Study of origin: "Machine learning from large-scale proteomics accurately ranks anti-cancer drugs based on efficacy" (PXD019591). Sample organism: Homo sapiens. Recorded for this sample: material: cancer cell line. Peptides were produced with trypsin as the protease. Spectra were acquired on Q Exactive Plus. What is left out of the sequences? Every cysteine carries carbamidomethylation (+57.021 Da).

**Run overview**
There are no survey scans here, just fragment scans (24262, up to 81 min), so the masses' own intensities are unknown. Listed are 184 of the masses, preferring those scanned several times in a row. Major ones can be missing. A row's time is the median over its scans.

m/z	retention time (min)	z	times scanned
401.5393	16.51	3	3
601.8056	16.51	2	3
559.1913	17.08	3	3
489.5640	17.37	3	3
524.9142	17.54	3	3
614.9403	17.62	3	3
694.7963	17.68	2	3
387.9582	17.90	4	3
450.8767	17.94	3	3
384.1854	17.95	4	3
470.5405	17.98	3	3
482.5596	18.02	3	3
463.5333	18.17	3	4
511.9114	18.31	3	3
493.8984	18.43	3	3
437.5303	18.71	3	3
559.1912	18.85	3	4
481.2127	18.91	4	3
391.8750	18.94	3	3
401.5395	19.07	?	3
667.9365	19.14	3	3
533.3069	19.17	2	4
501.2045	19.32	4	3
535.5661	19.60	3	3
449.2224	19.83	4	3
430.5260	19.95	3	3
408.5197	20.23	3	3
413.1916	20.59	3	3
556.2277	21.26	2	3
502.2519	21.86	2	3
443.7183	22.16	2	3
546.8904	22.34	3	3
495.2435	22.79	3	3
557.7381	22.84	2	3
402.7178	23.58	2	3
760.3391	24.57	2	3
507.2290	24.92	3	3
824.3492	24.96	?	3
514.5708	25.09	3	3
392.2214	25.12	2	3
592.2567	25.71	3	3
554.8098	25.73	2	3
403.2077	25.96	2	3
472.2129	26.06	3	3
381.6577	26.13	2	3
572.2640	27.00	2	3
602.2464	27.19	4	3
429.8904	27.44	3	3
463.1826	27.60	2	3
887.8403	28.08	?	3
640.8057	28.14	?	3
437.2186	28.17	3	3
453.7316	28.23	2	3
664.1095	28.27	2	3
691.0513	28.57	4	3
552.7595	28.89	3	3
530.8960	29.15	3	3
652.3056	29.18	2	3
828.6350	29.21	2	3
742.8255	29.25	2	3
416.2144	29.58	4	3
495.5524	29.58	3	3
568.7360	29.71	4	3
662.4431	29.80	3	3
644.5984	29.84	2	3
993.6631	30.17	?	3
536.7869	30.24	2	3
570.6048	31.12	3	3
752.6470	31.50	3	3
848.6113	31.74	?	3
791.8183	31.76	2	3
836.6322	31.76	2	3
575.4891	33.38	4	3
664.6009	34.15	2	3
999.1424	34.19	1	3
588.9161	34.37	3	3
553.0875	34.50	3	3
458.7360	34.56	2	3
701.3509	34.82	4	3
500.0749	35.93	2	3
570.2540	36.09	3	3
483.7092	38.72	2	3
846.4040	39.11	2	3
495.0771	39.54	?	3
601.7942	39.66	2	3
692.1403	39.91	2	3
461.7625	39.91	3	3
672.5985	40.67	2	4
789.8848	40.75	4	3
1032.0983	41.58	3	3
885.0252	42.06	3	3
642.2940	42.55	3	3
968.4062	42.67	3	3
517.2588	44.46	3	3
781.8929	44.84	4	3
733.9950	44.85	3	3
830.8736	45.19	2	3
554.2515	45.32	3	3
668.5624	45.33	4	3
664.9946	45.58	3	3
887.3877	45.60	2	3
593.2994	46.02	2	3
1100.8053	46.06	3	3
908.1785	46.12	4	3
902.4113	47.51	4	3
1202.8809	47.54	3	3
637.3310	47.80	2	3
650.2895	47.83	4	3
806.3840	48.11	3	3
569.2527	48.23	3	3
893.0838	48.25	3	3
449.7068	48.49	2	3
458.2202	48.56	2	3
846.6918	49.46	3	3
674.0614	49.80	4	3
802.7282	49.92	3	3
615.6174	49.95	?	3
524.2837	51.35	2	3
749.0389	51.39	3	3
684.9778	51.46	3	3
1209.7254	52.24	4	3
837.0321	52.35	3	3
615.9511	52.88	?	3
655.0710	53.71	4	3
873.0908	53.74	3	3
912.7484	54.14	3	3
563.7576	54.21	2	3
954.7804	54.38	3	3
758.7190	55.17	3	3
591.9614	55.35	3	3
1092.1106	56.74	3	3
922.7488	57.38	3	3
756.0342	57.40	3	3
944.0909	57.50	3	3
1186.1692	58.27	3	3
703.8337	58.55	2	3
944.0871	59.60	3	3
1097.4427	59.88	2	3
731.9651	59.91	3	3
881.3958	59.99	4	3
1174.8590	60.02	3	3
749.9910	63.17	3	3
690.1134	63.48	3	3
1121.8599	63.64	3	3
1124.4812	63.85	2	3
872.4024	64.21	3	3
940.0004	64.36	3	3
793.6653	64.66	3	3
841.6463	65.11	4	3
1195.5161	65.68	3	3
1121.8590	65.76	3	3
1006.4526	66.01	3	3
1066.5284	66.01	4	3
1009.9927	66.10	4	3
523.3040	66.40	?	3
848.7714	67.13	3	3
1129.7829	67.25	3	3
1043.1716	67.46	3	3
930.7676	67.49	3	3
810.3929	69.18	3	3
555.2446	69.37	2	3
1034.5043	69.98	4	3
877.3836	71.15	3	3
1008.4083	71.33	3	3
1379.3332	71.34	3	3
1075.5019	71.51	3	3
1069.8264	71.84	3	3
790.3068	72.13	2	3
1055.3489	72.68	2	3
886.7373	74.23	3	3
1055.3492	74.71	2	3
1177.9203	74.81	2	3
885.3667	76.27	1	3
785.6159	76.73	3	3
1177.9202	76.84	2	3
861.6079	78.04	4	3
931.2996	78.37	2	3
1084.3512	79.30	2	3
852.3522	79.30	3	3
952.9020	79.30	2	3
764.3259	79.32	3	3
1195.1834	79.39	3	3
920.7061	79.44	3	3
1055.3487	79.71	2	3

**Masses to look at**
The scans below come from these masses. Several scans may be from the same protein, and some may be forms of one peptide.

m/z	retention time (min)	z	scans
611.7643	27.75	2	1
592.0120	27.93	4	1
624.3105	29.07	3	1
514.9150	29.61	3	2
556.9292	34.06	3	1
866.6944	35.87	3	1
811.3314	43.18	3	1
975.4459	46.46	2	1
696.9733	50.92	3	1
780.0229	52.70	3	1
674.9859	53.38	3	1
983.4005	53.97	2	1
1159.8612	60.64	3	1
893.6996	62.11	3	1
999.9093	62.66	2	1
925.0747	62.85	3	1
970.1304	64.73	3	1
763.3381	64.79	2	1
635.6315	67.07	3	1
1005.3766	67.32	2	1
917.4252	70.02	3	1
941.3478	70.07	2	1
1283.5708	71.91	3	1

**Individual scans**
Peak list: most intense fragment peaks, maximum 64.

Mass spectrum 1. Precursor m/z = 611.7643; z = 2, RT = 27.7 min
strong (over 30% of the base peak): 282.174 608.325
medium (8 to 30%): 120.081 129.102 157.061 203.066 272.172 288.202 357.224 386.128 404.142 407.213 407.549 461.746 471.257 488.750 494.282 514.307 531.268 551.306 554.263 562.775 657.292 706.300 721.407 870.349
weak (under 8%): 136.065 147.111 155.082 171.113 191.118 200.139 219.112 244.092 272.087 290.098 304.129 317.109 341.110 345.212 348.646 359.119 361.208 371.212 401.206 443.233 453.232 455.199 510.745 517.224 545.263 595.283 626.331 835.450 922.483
Proposed peptides:
#1 SDSNLGGHS(ph)IR (confidence 99%)
Source protein: Zinc finger protein 638 (ZNF638, Q14966)
Ion assignments: {"288.202": "y2", "455.199": "y3", "706.300": "y6", "203.066": "b2", "290.098": "b3", "404.142": "b4", "517.224": "b5", "357.224": "y3-H3PO4", "494.282": "y4-H3PO4", "551.306": "y5-H3PO4", "608.325": "y6-H3PO4", "721.407": "y7-H3PO4", "361.208": "y7-H3PO4²⁺", "835.450": "y8-H3PO4", "922.483": "y9-H3PO4", "461.746": "y9-H3PO4²⁺", "272.087": "b3-H2O", "386.128": "b4-H2O", "562.775": "precursor-H3PO4²⁺", "171.113": "internal LG", "317.109": "internal DSN"}

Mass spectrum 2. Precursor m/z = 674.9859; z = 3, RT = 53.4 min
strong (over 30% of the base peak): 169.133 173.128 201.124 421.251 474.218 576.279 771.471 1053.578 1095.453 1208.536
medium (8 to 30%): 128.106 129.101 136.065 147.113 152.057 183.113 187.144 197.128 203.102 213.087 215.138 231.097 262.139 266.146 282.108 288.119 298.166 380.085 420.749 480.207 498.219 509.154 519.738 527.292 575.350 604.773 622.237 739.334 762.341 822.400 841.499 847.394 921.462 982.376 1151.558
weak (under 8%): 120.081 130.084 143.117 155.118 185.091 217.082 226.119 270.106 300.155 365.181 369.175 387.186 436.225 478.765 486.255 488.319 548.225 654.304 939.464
Proposed peptides:
#1 VTEGLTDVILY(ph)HQPDDK (confidence 99%)
Source protein: Heterogeneous nuclear ribonucleoprotein Q (SYNCRIP, O60506)
Ion assignments: {"147.113": "y1", "262.139": "y2", "474.218": "y4", "739.334": "y6", "982.376": "y7", "1095.453": "y8", "548.225": "y8²⁺", "1208.536": "y9", "604.773": "y9²⁺", "654.304": "y10²⁺", "762.341": "y12²⁺", "847.394": "y14²⁺", "201.124": "b2", "387.186": "b4", "129.101": "y1-H2O", "130.084": "y1-NH3", "183.113": "b2-H2O", "369.175": "b4-H2O", "173.128": "a2", "270.106": "internal TEG-H2O", "288.119": "internal TEG", "300.155": "internal EGL", "509.154": "internal Y(ph)HQ", "622.237": "internal LY(ph)HQ"}

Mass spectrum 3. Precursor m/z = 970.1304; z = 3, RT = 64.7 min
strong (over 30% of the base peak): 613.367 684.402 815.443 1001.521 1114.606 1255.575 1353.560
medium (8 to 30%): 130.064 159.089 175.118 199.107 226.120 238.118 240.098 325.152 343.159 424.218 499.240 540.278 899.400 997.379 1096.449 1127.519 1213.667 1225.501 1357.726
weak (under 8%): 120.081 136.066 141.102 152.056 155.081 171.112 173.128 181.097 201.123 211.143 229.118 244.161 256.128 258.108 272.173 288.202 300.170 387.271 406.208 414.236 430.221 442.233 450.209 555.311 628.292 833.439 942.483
Proposed peptides:
#1 SRWS(ph)GSQQVEQPTGSVLWMAPEVIR (confidence 55%)
#2 SRWSGS(ph)QQVEQPTGSVLWMAPEVIR (confidence 40%)
#3 S(ph)RWSGSQQVEQPTGSVLWMAPEVIR (confidence 5%)
These differ only in where the modification sits.
Source protein: RAF proto-oncogene serine/threonine-protein kinase (RAF1, P04049)
Ion assignments, assuming the first: {"175.118": "y1", "288.202": "y2", "387.271": "y3", "613.367": "y5", "684.402": "y6", "815.443": "y7", "1001.521": "y8", "1114.606": "y9", "1213.667": "y10", "1357.726": "y12", "430.221": "b3", "997.379": "b8", "1096.449": "b9", "1225.501": "b10", "1353.560": "b11", "833.439": "y15-H2O²⁺", "499.240": "b4-H3PO4", "450.209": "b8-H3PO4²⁺", "1127.519": "b10-H3PO4", "1255.575": "b11-H3PO4", "628.292": "b11-H3PO4²⁺", "171.112": "internal PT-CO", "181.097": "internal PT-H2O", "199.107": "internal PT", "201.123": "internal VE-CO", "226.120": "internal QP", "229.118": "internal VE", "238.118": "internal PTG-H2O", "240.098": "internal EQ-H2O", "256.128": "internal PTG", "258.108": "internal EQ", "272.173": "internal LW-CO", "300.170": "internal LW", "343.159": "internal PTGS", "555.311": "internal PTGSVL"}

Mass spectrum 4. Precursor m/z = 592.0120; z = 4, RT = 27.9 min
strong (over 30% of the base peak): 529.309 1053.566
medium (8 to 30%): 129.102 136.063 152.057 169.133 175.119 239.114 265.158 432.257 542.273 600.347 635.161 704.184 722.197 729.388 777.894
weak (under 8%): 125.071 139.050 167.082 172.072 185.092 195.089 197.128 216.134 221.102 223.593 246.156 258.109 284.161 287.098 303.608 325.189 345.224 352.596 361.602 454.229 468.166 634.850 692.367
Proposed peptides:
#1 HTS(ph)CSSAGNDSKPVQEAPSVAR (confidence 80%)
#2 HTSCS(ph)SAGNDSKPVQEAPSVAR (confidence 5%)
These differ only in where the modification sits.
Source protein: Stromal interaction molecule 2 (STIM2, Q9P246)
Ion assignments, assuming the first: {"175.119": "y1", "246.156": "y2", "345.224": "y3", "432.257": "y4", "529.309": "y5", "265.158": "y5²⁺", "600.347": "y6", "729.388": "y7", "1053.566": "y10", "634.850": "y12²⁺", "692.367": "y13²⁺", "777.894": "y15²⁺", "239.114": "b2", "221.102": "b2-H2O", "468.166": "b4-H3PO4", "635.161": "b5-H2O", "722.197": "b6-H2O", "361.602": "b6-H2O²⁺", "167.082": "internal PS-H2O", "169.133": "internal PV-CO", "172.072": "internal GN", "185.092": "internal PS", "197.128": "internal PV", "216.134": "internal SK", "258.109": "internal QE", "284.161": "internal PSV", "287.098": "internal GND", "325.189": "internal PVQ", "454.229": "internal PVQE"}

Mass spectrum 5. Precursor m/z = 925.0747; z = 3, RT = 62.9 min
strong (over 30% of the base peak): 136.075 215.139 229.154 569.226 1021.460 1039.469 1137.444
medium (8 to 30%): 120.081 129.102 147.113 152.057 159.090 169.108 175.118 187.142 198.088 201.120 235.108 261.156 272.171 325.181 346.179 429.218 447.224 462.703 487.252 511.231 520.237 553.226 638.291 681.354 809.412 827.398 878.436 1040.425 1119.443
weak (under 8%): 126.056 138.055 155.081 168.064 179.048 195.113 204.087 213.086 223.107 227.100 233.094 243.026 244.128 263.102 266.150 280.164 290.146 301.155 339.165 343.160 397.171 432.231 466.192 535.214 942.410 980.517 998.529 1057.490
Proposed peptides:
#1 TLMTPVQNLEQSYMPPDSSS(ph)PENK (confidence 55%)
#2 TLMTPVQNLEQSYMPPDSS(ph)SPENK (confidence 15%)
#3 TLMTPVQNLEQSYMPPDS(ph)SSPENK (confidence 15%)
These differ only in where the modification sits.
Source protein: Interleukin-1 receptor-associated kinase 4 (IRAK4, Q9NWZ3)
Ion assignments, assuming the first: {"147.113": "y1", "261.156": "y2", "487.252": "y4", "244.128": "y4²⁺", "1137.444": "y10", "569.226": "y10²⁺", "215.139": "b2", "346.179": "b3", "447.224": "b4", "998.529": "b9", "129.102": "y1-H2O", "942.410": "y9-H3PO4", "1039.469": "y10-H3PO4", "1119.443": "y10-H2O", "520.237": "y10-H3PO4²⁺", "429.218": "b4-H2O", "980.517": "b9-H2O", "187.142": "a2", "195.113": "internal PP", "213.086": "internal PD", "233.094": "internal MT", "397.171": "internal PPDS", "681.354": "internal PVQNLE", "136.075": "immonium Y"}

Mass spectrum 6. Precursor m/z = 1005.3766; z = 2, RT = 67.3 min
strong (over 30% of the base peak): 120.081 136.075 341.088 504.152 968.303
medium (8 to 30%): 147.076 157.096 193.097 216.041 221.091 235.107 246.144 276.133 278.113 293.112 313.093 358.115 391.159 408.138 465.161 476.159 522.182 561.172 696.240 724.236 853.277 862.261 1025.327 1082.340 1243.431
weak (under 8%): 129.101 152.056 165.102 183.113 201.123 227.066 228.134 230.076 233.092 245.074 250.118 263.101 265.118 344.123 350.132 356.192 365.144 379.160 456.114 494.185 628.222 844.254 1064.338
Proposed peptides:
#1 GGYEDPY(ph)YGYEDFQVGA (confidence 90%)
Source protein: Heterogeneous nuclear ribonucleoprotein Q (SYNCRIP, O60506)
Ion assignments: {"147.076": "y2", "246.144": "y3", "278.113": "b3", "522.182": "b5", "862.261": "b7", "1025.327": "b8", "1082.340": "b9", "228.134": "y3-H2O", "356.192": "y4-H2O", "844.254": "b7-H2O", "1064.338": "b9-H2O", "250.118": "a3", "494.185": "a5", "350.132": "internal GYE", "391.159": "internal DFQ", "408.138": "internal YED", "456.114": "internal DPY(ph)", "465.161": "internal GYED", "504.152": "internal PY(ph)Y", "561.172": "internal PY(ph)YG", "724.236": "internal PY(ph)YGY", "853.277": "internal PY(ph)YGYE", "120.081": "immonium F", "136.075": "immonium Y", "216.041": "immonium Y(ph)"}

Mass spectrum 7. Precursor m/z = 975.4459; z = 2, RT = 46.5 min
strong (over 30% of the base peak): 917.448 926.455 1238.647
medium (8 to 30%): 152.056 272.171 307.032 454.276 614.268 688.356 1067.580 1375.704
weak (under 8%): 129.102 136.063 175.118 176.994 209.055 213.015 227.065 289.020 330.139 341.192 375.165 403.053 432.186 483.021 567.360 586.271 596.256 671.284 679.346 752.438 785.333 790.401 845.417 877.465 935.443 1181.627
Proposed peptides:
#1 SGQGFHGNSEVNAILS(ph)PR (confidence 99%)
Source protein: Pumilio homolog 2 (PUM2, Q8TB72)
Ion assignments: {"175.118": "y1", "272.171": "y2", "330.139": "b4", "614.268": "b6", "671.284": "b7", "785.333": "b8", "341.192": "y3-H3PO4", "454.276": "y4-H3PO4", "567.360": "y5-H3PO4", "752.438": "y7-H3PO4", "1067.580": "y10-H3PO4", "1181.627": "y11-H3PO4", "1238.647": "y12-H3PO4", "1375.704": "y13-H3PO4", "688.356": "y13-H3PO4²⁺", "790.401": "y15-H3PO4²⁺", "596.256": "b6-H2O", "586.271": "a6", "926.455": "precursor-H3PO4²⁺"}

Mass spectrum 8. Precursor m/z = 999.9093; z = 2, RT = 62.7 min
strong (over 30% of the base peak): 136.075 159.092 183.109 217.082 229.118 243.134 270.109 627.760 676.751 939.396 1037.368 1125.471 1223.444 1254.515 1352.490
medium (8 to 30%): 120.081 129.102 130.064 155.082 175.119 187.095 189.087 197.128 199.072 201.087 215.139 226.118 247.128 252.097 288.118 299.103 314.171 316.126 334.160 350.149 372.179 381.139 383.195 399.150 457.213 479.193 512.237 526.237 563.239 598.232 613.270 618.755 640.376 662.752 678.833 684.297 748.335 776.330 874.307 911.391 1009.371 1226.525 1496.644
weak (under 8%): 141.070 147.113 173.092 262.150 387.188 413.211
Proposed peptides:
#1 GQRDS(ph)SYYWEIEASEV (confidence 75%)
#2 GQRDSS(ph)YYWEIEASEV (confidence 20%)
These differ only in where the modification sits.
Source protein: RAF proto-oncogene serine/threonine-protein kinase (RAF1, P04049)
Ion assignments, assuming the first: {"247.128": "y2", "334.160": "y3", "457.213": "b4", "874.307": "b7", "1037.368": "b8", "1223.444": "b9", "1352.490": "b10", "676.751": "b10²⁺", "229.118": "y2-H2O", "387.188": "y4-H2O", "526.237": "b5-H3PO4", "613.270": "b6-H3PO4", "776.330": "b7-H3PO4", "939.396": "b8-H3PO4", "1125.471": "b9-H3PO4", "563.239": "b9-H3PO4²⁺", "1254.515": "b10-H3PO4", "627.760": "b10-H3PO4²⁺", "684.297": "b11-H3PO4²⁺", "1496.644": "b12-H3PO4", "1009.371": "a8", "173.092": "internal EA-CO", "189.087": "internal SE-CO", "199.072": "internal SE-H2O", "201.087": "internal EA", "215.139": "internal EI-CO", "217.082": "internal SE", "243.134": "internal EI", "270.109": "internal EAS-H2O", "288.118": "internal EAS", "314.171": "internal IEA", "316.126": "internal WE", "350.149": "internal YW", "479.193": "internal YWE", "136.075": "immonium Y", "159.092": "immonium W"}

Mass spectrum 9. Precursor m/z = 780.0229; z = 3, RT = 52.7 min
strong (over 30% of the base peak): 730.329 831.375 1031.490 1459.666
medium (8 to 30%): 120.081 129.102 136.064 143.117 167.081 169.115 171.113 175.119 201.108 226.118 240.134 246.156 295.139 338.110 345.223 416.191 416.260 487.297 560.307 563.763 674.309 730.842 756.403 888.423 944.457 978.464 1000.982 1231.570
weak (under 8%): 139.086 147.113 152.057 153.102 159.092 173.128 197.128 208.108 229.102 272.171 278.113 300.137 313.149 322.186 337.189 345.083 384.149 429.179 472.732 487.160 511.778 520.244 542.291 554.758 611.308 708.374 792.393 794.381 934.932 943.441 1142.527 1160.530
Proposed peptides:
#1 AVS(ph)PQSTKPMAESITY(ph)AAVAR (confidence 99%)
Source protein: Leukocyte-associated immunoglobulin-like receptor 1 (LAIR1, Q6GTX8)
Ion assignments: {"175.119": "y1", "246.156": "y2", "345.223": "y3", "416.260": "y4", "487.297": "y5", "730.329": "y6", "831.375": "y7", "416.191": "y7²⁺", "944.457": "y8", "472.732": "y8²⁺", "1031.490": "y9", "1160.530": "y10", "1231.570": "y11", "1459.666": "y13", "794.381": "y14²⁺", "888.423": "y16²⁺", "1000.982": "y18²⁺", "171.113": "b2", "338.110": "b3", "1142.527": "y10-H2O", "943.441": "y17-H2O²⁺", "153.102": "b2-H2O", "240.134": "b3-H3PO4", "337.189": "b4-H3PO4", "143.117": "a2", "226.118": "internal PQ", "229.102": "internal PM", "295.139": "internal PQS-H2O", "300.137": "internal PMA", "313.149": "internal PQS", "345.083": "internal TY(ph)", "429.179": "internal PMAE", "487.160": "internal TY(ph)AA", "542.291": "internal PQSTK"}

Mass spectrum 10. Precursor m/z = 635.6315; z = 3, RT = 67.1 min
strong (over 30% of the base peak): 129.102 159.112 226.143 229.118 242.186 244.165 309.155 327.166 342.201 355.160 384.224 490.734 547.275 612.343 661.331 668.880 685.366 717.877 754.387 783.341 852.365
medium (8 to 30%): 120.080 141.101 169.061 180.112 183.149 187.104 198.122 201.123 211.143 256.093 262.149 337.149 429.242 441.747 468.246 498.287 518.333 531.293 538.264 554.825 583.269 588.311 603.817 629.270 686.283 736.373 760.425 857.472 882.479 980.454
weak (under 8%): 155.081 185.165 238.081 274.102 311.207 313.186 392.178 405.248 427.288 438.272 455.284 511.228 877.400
Proposed peptides:
#1 EGSVLDILKS(ph)PGFAS(ph)PK (confidence 99%)
Source protein: Nuclear pore complex protein Nup153 (NUP153, P49790)
Ion assignments: {"244.165": "y2", "629.270": "y5", "686.283": "y6", "783.341": "y7", "392.178": "y7²⁺", "274.102": "b3", "129.102": "y1-H2O", "313.186": "y3-H3PO4", "384.224": "y4-H3PO4", "531.293": "y5-H3PO4", "588.311": "y6-H3PO4", "685.366": "y7-H3PO4", "852.365": "y8-H3PO4", "980.454": "y9-H3PO4", "490.734": "y9-H3PO4²⁺", "547.275": "y10-H3PO4²⁺", "603.817": "y11-H3PO4²⁺", "661.331": "y12-H3PO4²⁺", "717.877": "y13-H3PO4²⁺", "169.061": "b2-H2O", "256.093": "b3-H2O", "355.160": "b4-H2O", "468.246": "b5-H2O", "583.269": "b6-H2O", "155.081": "internal PG", "201.123": "internal LD-CO", "229.118": "internal LD", "242.186": "internal LK", "342.201": "internal LDI", "455.284": "internal LDIL", "120.080": "immonium F"}

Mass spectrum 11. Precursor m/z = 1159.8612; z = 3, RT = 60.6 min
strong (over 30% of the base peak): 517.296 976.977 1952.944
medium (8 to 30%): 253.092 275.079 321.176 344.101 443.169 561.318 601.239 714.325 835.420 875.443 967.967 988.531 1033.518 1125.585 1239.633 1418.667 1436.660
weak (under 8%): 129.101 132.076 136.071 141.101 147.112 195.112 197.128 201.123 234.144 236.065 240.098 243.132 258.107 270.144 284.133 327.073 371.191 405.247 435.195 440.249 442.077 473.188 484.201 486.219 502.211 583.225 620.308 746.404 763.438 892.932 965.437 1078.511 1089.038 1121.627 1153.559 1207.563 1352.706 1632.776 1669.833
Proposed peptides:
#1 NCS(ph)VTGIDDLEQIPADTTDINHLETQPVSSK (confidence 99%)
Source protein: Outer kinetochore KNL1 complex subunit KNL1 (KNL1, Q8NG31)
Ion assignments: {"147.112": "y1", "234.144": "y2", "321.176": "y3", "517.296": "y5", "746.404": "y7", "875.443": "y8", "988.531": "y9", "1125.585": "y10", "1239.633": "y11", "1352.706": "y12", "1669.833": "y15", "835.420": "y15²⁺", "892.932": "y16²⁺", "1952.944": "y18", "976.977": "y18²⁺", "1033.518": "y19²⁺", "275.079": "b2", "442.077": "b3", "129.101": "y1-H2O", "967.967": "y18-H2O²⁺", "1089.038": "y20-NH3²⁺", "1153.559": "y21-NH3²⁺", "344.101": "b3-H3PO4", "443.169": "b4-H3PO4", "601.239": "b6-H3PO4", "714.325": "b7-H3PO4", "197.128": "internal PV", "201.123": "internal VT", "240.098": "internal EQ-H2O", "243.132": "internal LE", "258.107": "internal EQ", "371.191": "internal LEQ", "473.188": "internal DDLE", "486.219": "internal DLEQ"}

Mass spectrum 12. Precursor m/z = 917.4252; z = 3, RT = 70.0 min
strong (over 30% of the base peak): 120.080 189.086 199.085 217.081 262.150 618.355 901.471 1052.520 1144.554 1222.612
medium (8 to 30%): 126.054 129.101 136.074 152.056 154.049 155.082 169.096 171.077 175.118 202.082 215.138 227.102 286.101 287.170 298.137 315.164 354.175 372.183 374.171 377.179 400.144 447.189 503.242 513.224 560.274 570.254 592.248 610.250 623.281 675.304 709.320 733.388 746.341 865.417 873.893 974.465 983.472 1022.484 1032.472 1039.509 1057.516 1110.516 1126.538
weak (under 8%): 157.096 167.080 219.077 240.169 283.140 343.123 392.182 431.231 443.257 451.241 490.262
Proposed peptides:
#1 SESGGLGVSMVEYVLSSS(ph)PADKLDSR (confidence 75%)
#2 SESGGLGVSMVEYVLSS(ph)SPADKLDSR (confidence 15%)
#3 SESGGLGVSMVEYVLS(ph)SSPADKLDSR (confidence 5%)
These differ only in where the modification sits.
Source protein: Pumilio homolog 2 (PUM2, Q8TB72)
Ion assignments, assuming the first: {"175.118": "y1", "262.150": "y2", "377.179": "y3", "490.262": "y4", "618.355": "y5", "733.388": "y6", "901.471": "y8", "451.241": "y8²⁺", "873.893": "y15²⁺", "1032.472": "y18²⁺", "1110.516": "y20²⁺", "217.081": "b2", "1057.516": "y10-H3PO4", "1144.554": "y11-H3PO4", "983.472": "y18-H3PO4²⁺", "286.101": "b3-H2O", "343.123": "b4-H2O", "400.144": "b5-H2O", "513.224": "b6-H2O", "570.254": "b7-H2O", "189.086": "a2", "129.101": "internal GV-CO", "157.096": "internal GV", "169.096": "internal PA", "202.082": "internal SGG", "219.077": "internal SM", "315.164": "internal ADK", "374.171": "internal VEY-H2O", "392.182": "internal VEY", "447.189": "internal SMVE", "136.074": "immonium Y"}

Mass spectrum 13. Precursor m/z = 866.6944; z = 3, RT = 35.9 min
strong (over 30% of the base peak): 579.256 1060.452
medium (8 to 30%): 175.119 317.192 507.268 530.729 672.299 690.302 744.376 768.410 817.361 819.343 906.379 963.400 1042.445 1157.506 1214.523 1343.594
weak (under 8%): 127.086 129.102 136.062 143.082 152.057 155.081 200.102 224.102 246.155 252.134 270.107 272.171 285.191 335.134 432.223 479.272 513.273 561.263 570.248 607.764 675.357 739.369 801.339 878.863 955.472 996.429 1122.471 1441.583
Proposed peptides:
#1 AAGLGHPAS(ph)PGGSEDGPPGSEEEDAAR (confidence 99%)
Source protein: AT-rich interactive domain-containing protein 3A (ARID3A, Q99856)
Ion assignments: {"175.119": "y1", "246.155": "y2", "317.192": "y3", "432.223": "y4", "561.263": "y5", "690.302": "y6", "819.343": "y7", "906.379": "y8", "963.400": "y9", "1060.452": "y10", "530.729": "y10²⁺", "1157.506": "y11", "579.256": "y11²⁺", "1214.523": "y12", "607.764": "y12²⁺", "878.863": "y18²⁺", "143.082": "b2", "200.102": "b3", "507.268": "b6", "675.357": "b8", "996.429": "b11", "1441.583": "b16", "672.299": "y6-H2O", "801.339": "y7-H2O", "1042.445": "y10-H2O", "570.248": "y11-H2O²⁺", "744.376": "b9-H3PO4", "955.472": "b12-H3PO4", "1122.471": "b13-H2O", "1343.594": "b16-H3PO4", "479.272": "a6", "127.086": "internal PG-CO", "155.081": "internal PG", "252.134": "internal GPP", "270.107": "internal DGP"}

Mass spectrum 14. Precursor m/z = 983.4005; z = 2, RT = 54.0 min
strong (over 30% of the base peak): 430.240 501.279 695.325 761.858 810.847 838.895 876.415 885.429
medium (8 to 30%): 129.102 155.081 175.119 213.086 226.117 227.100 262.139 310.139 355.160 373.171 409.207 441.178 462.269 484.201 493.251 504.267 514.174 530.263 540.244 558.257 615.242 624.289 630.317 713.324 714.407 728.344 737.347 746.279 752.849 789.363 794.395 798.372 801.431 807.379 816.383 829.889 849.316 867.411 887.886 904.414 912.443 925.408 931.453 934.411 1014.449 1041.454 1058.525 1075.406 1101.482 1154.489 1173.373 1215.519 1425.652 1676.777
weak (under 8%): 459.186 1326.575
Proposed peptides:
#1 VGS(ph)ASSEGS(ph)IHVAMGNFR (confidence 35%)
#2 VGS(ph)ASS(ph)EGSIHVAMGNFR (confidence 35%)
#3 VGS(ph)AS(ph)SEGSIHVAMGNFR (confidence 15%)
These differ only in where the modification sits.
Source protein: RAS protein activator like-3 (RASAL3, Q86YV0)
Ion assignments, assuming the first: {"175.119": "y1", "493.251": "y4", "624.289": "y5", "695.325": "y6", "794.395": "y7", "931.453": "y8", "737.347": "y14-H3PO4²⁺", "226.117": "b3-H3PO4", "129.102": "a2", "934.411": "precursor-H3PO4²⁺"}

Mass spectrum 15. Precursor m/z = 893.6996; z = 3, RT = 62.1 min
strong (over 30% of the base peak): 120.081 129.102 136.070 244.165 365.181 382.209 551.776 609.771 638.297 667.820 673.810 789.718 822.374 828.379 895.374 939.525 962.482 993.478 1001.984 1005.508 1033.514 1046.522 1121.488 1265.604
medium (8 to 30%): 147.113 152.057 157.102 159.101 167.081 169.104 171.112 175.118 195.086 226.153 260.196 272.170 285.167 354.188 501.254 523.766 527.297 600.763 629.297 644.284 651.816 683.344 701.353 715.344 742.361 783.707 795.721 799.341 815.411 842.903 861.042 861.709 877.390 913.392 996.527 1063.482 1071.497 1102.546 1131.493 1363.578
Proposed peptides:
#1 RQS(ph)FGGSLFAYS(ph)PGGAHGMLSS(ph)PK (confidence 75%)
#2 RQS(ph)FGGSLFAYS(ph)PGGAHGMLS(ph)SPK (confidence 10%)
These differ only in where the modification sits.
Source protein: AT-rich interactive domain-containing protein 3A (ARID3A, Q99856)
Ion assignments, assuming the first: {"147.113": "y1", "244.165": "y2", "799.341": "y7", "1121.488": "y11", "609.771": "y12²⁺", "285.167": "b2", "913.392": "b8", "1131.493": "b10", "129.102": "y1-H2O", "226.153": "y2-H2O", "600.763": "y12-H2O²⁺", "644.284": "y13-H3PO4²⁺", "354.188": "b3-H3PO4", "501.254": "b4-H3PO4", "815.411": "b8-H3PO4", "895.374": "b8-H2O", "962.482": "b9-H3PO4", "1033.514": "b10-H3PO4", "1363.578": "b12-H3PO4", "861.042": "precursor-H3PO4³⁺", "120.081": "immonium F"}

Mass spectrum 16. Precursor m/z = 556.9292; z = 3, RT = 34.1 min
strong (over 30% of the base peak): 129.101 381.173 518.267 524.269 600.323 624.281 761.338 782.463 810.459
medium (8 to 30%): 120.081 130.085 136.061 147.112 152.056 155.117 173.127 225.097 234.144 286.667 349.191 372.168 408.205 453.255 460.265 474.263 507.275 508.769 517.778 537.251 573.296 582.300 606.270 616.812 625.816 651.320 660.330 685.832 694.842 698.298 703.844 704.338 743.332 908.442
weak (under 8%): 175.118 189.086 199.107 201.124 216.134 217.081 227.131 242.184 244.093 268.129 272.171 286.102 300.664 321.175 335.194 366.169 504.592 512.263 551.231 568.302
Proposed peptides:
#1 S(ph)INRFPLHSESSSK (confidence 99%)
Source protein: XIAP-associated factor 1 (XAF1, Q6GPH4)
Ion assignments: {"147.112": "y1", "234.144": "y2", "321.175": "y3", "408.205": "y4", "537.251": "y5", "624.281": "y6", "761.338": "y7", "381.173": "y7²⁺", "694.842": "y12²⁺", "551.231": "b4", "698.298": "b5", "908.442": "b7", "129.101": "y1-H2O", "130.085": "y1-NH3", "216.134": "y2-H2O", "606.270": "y6-H2O", "743.332": "y7-H2O", "372.168": "y7-H2O²⁺", "453.255": "b4-H3PO4", "227.131": "b4-H3PO4²⁺", "600.323": "b5-H3PO4", "300.664": "b5-H3PO4²⁺", "349.191": "b6-H3PO4²⁺", "810.459": "b7-H3PO4", "474.263": "b8-H3PO4²⁺", "517.778": "b9-H3PO4²⁺", "582.300": "b10-H3PO4²⁺", "625.816": "b11-H3PO4²⁺", "524.269": "precursor-H3PO4³⁺", "189.086": "internal SE-CO", "217.081": "internal SE", "225.097": "internal HS", "120.081": "immonium F"}

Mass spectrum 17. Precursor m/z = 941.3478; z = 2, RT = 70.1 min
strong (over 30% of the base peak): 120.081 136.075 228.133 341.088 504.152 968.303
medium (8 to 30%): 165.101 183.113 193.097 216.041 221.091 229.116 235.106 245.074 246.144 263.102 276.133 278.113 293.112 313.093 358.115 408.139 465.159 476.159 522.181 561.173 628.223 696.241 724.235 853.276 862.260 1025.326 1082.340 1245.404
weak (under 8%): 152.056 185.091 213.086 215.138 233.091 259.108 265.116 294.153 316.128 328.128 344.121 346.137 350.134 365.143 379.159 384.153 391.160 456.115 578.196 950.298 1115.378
Against scan 6, the neutral mass is about 128.06 Da lighter. Recurring here: that scan's b3, b5, b7, b8 and b9.
Proposed peptides:
#1 GGYEDPY(ph)YGYEDFQV (confidence 90%)
#2 GGYEDPYY(ph)GYEDFQV (confidence 5%)
These differ only in where the modification sits.
Source protein: Heterogeneous nuclear ribonucleoprotein Q (SYNCRIP, O60506)
Ion assignments, assuming the first: {"246.144": "y2", "278.113": "b3", "522.181": "b5", "862.260": "b7", "1025.326": "b8", "1082.340": "b9", "1245.404": "b10", "228.133": "y2-H2O", "229.116": "y2-NH3", "350.134": "internal GYE", "384.153": "internal YGY", "391.160": "internal DFQ", "408.139": "internal YED", "456.115": "internal DPY(ph)", "465.159": "internal GYED", "504.152": "internal PY(ph)Y", "561.173": "internal PY(ph)YG", "724.235": "internal PY(ph)YGY", "853.276": "internal PY(ph)YGYE", "120.081": "immonium F", "136.075": "immonium Y", "216.041": "immonium Y(ph)"}

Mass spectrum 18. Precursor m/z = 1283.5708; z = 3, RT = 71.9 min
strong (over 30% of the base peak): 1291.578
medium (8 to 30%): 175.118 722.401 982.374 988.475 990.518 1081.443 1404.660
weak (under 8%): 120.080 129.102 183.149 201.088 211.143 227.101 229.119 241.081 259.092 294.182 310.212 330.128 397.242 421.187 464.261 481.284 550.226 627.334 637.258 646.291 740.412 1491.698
Proposed peptides:
#1 LLS(ph)TITEPTSGGSCDASLAEEASSLPLVSEESEMDR (confidence 15%)
#2 LLSTITEPTS(ph)GGSCDASLAEEASSLPLVSEESEMDR (confidence 10%)
#3 LLSTITEPTSGGSCDAS(ph)LAEEASSLPLVSEESEMDR (confidence 10%)
#4 LLSTITEPTSGGS(ph)CDASLAEEASSLPLVSEESEMDR (confidence 10%)
These differ only in where the modification sits.
Source protein: Phosphatidylinositol 3,4,5-trisphosphate-dependent Rac exchanger 1 protein (PREX1, Q8TCU6), if the peptide is right
Ion assignments, assuming the first: {"175.118": "y1", "421.187": "y3", "550.226": "y4", "637.258": "y5", "982.374": "y8", "1081.443": "y9", "1291.578": "y11", "646.291": "y11²⁺", "1404.660": "y12", "1491.698": "y13", "397.242": "b4-H3PO4", "740.412": "b7-H3PO4", "183.149": "internal LP-CO", "201.088": "internal AE", "211.143": "internal LP", "227.101": "internal EP", "241.081": "internal EE-H2O", "259.092": "internal EE", "310.212": "internal PLV", "330.128": "internal AEE"}

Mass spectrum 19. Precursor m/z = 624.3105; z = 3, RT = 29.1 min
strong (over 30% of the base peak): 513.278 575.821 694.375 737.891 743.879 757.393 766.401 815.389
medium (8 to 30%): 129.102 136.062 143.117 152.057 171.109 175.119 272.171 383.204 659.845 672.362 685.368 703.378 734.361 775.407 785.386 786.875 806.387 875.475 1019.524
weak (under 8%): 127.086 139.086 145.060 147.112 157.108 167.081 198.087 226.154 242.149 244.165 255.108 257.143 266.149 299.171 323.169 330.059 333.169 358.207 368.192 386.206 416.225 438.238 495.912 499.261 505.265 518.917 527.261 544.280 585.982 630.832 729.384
Proposed peptides:
#1 AGLGSPERPPKTS(ph)PGSPR (confidence 70%)
#2 AGLGSPERPPKT(ph)SPGSPR (confidence 15%)
These differ only in where the modification sits.
Source protein: Coiled-coil domain-containing protein 86 (CCDC86, Q9H6F5)
Ion assignments, assuming the first: {"175.119": "y1", "272.171": "y2", "416.225": "y4", "513.278": "y5", "257.143": "y5²⁺", "786.875": "y14²⁺", "815.389": "y15²⁺", "242.149": "b3", "299.171": "b4", "386.206": "b5", "157.108": "y1-H2O", "694.375": "y13-H3PO4²⁺", "734.361": "y13-H2O²⁺", "737.891": "y14-H3PO4²⁺", "766.401": "y15-H3PO4²⁺", "806.387": "y15-H2O²⁺", "368.192": "b5-H2O", "630.832": "b13-H3PO4²⁺", "358.207": "a5", "145.060": "internal GS", "226.154": "internal PK", "383.204": "internal PER"}

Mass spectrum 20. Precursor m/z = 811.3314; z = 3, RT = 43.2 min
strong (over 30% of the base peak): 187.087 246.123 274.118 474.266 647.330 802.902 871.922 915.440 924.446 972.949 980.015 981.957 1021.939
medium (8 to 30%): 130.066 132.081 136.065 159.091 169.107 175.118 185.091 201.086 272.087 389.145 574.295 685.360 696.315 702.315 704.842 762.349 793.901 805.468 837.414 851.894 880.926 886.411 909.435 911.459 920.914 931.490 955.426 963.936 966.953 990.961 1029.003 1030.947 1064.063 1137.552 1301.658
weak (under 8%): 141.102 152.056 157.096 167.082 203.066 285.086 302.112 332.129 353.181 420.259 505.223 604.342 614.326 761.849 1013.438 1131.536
Proposed peptides:
#1 SWDSSS(ph)PVDRPEPEAAS(ph)PTTR (confidence 90%)
Source protein: Zinc finger C3HC-type protein 1 (ZC3HC1, Q86WB0)
Ion assignments: {"175.118": "y1", "474.266": "y4", "505.223": "y9²⁺", "696.315": "y12²⁺", "851.894": "y15²⁺", "274.118": "b2", "389.145": "b3", "614.326": "y6-H3PO4", "685.360": "y7-H3PO4", "911.459": "y9-H3PO4", "1137.552": "y11-H3PO4", "647.330": "y12-H3PO4²⁺", "704.842": "y13-H3PO4²⁺", "802.902": "y15-H3PO4²⁺", "886.411": "y16-H3PO4²⁺", "1030.947": "y19-H3PO4²⁺", "246.123": "a2", "159.091": "immonium W"}

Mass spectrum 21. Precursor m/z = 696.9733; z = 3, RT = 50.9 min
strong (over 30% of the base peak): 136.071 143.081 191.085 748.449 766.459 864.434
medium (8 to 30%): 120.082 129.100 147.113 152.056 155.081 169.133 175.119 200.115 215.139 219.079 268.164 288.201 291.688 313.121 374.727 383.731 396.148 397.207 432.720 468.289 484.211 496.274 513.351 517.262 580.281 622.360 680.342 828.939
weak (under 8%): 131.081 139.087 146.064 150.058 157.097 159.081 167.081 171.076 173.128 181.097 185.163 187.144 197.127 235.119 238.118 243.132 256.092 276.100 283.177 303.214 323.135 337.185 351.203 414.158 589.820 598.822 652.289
Proposed peptides:
#1 SMGTGDT(ph)PGLEVPSS(ph)PLRK (confidence 55%)
#2 SMGT(ph)GDTPGLEVPSS(ph)PLRK (confidence 15%)
#3 SMGTGDT(ph)PGLEVPS(ph)SPLRK (confidence 10%)
These differ only in where the modification sits.
Source protein: Zinc finger C3HC-type protein 1 (ZC3HC1, Q86WB0)
Ion assignments, assuming the first: {"147.113": "y1", "303.214": "y2", "513.351": "y4", "680.342": "y5", "864.434": "y7", "432.720": "y7²⁺", "219.079": "b2", "276.100": "b3", "291.688": "y5-H3PO4²⁺", "766.459": "y7-H3PO4", "383.731": "y7-H3PO4²⁺", "191.085": "a2", "268.164": "internal PGL", "397.207": "internal PGLE", "496.274": "internal PGLEV"}

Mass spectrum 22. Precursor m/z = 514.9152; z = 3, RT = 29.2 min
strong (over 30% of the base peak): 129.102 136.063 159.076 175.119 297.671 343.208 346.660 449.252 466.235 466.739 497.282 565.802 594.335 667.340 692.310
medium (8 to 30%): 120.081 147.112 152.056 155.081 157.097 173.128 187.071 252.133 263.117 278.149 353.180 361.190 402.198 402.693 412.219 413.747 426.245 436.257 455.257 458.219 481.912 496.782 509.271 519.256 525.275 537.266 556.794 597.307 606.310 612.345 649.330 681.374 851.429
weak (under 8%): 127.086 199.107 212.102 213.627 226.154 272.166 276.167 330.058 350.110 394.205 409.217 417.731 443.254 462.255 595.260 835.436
Proposed peptides:
#1 DAKPPTGPSPAT(ph)PAR (confidence 99%)
Source protein: P2Y purinoceptor 2 (P2RY2, P41231)
Ion assignments: {"175.119": "y1", "343.208": "y3", "595.260": "y5", "692.310": "y6", "346.660": "y6²⁺", "187.071": "b2", "412.219": "b4", "509.271": "b5", "667.340": "b7", "851.429": "b9", "426.245": "y4-H3PO4", "213.627": "y4-H3PO4²⁺", "497.282": "y5-H3PO4", "594.335": "y6-H3PO4", "297.671": "y6-H3PO4²⁺", "835.436": "y9-H3PO4", "565.802": "y12-H3PO4²⁺", "394.205": "b4-H2O", "649.330": "b7-H2O", "159.076": "a2", "127.086": "internal GP-CO", "155.081": "internal GP", "199.107": "internal PT", "226.154": "internal KP", "350.110": "internal PAT(ph)", "353.180": "internal PPTG", "537.266": "internal PPTGPS"}

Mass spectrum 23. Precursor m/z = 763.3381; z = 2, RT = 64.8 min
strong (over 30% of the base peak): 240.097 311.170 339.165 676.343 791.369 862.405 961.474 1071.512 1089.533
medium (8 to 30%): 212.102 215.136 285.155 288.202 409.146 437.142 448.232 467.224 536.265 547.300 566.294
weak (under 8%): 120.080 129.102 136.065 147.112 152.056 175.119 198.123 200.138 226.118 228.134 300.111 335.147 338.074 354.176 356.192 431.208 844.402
Proposed peptides: not identified

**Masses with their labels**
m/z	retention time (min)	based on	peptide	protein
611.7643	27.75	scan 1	SDSNLGGHS(ph)IR	ZNF638
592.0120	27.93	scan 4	HTS(ph)CSSAGNDSKPVQEAPSVAR (site uncertain)	STIM2
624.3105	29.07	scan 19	AGLGSPERPPKTS(ph)PGSPR (site uncertain)	CCDC86
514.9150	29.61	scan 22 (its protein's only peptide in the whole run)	DAKPPTGPSPAT(ph)PAR	P2RY2 (rests on one peptide)
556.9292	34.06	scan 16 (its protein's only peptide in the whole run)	S(ph)INRFPLHSESSSK	XAF1 (rests on one peptide)
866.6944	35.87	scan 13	AAGLGHPAS(ph)PGGSEDGPPGSEEEDAAR	ARID3A
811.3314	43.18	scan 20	SWDSSS(ph)PVDRPEPEAAS(ph)PTTR	ZC3HC1
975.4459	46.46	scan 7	SGQGFHGNSEVNAILS(ph)PR	PUM2
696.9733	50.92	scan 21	SMGTGDT(ph)PGLEVPSS(ph)PLRK (site uncertain)	ZC3HC1
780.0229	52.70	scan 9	AVS(ph)PQSTKPMAESITY(ph)AAVAR	LAIR1
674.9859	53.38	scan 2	VTEGLTDVILY(ph)HQPDDK	SYNCRIP
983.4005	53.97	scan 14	VGS(ph)ASSEGS(ph)IHVAMGNFR (site uncertain)	RASAL3
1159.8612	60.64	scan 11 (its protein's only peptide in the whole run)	NCS(ph)VTGIDDLEQIPADTTDINHLETQPVSSK	KNL1 (rests on one peptide)
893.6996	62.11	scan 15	RQS(ph)FGGSLFAYS(ph)PGGAHGMLSS(ph)PK (site uncertain)	ARID3A
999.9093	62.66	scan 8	GQRDS(ph)SYYWEIEASEV (site uncertain)	RAF1
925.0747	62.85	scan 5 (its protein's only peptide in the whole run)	TLMTPVQNLEQSYMPPDSSS(ph)PENK (site uncertain)	IRAK4 (rests on one peptide)
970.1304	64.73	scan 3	SRWS(ph)GSQQVEQPTGSVLWMAPEVIR (site uncertain)	RAF1
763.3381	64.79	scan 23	unassigned	-
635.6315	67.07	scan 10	EGSVLDILKS(ph)PGFAS(ph)PK	NUP153
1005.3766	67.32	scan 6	GGYEDPY(ph)YGYEDFQVGA	SYNCRIP
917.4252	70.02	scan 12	SESGGLGVSMVEYVLSSS(ph)PADKLDSR (site uncertain)	PUM2
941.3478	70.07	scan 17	GGYEDPY(ph)YGYEDFQV (site uncertain)	SYNCRIP
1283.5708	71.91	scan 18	LLS(ph)TITEPTSGGSCDASLAEEASSLPLVSEESEMDR (only a guess)	PREX1, if the peptide is right

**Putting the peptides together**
- Scans 2, 6 and 17: 3 peptides of Heterogeneous nuclear ribonucleoprotein Q (SYNCRIP, O60506). These scans cover residues 266-282 and 479-495 of its 623 residues.
- Scans 3 and 8: 2 peptides of RAF proto-oncogene serine/threonine-protein kinase (RAF1, P04049). These scans cover residues 334-349 and 494-518 of its 648 residues.
- Scans 7 and 12: 2 peptides of Pumilio homolog 2 (PUM2, Q8TB72). These scans cover residues 67-110 of its 1066 residues.
- Scans 13 and 15: 2 peptides of AT-rich interactive domain-containing protein 3A (ARID3A, Q99856). These scans cover residues 69-95 and 351-374 of its 593 residues.
- Scans 20 and 21: 2 peptides of Zinc finger C3HC-type protein 1 (ZC3HC1, Q86WB0). These scans cover residues 354-374 and 381-399 of its 502 residues.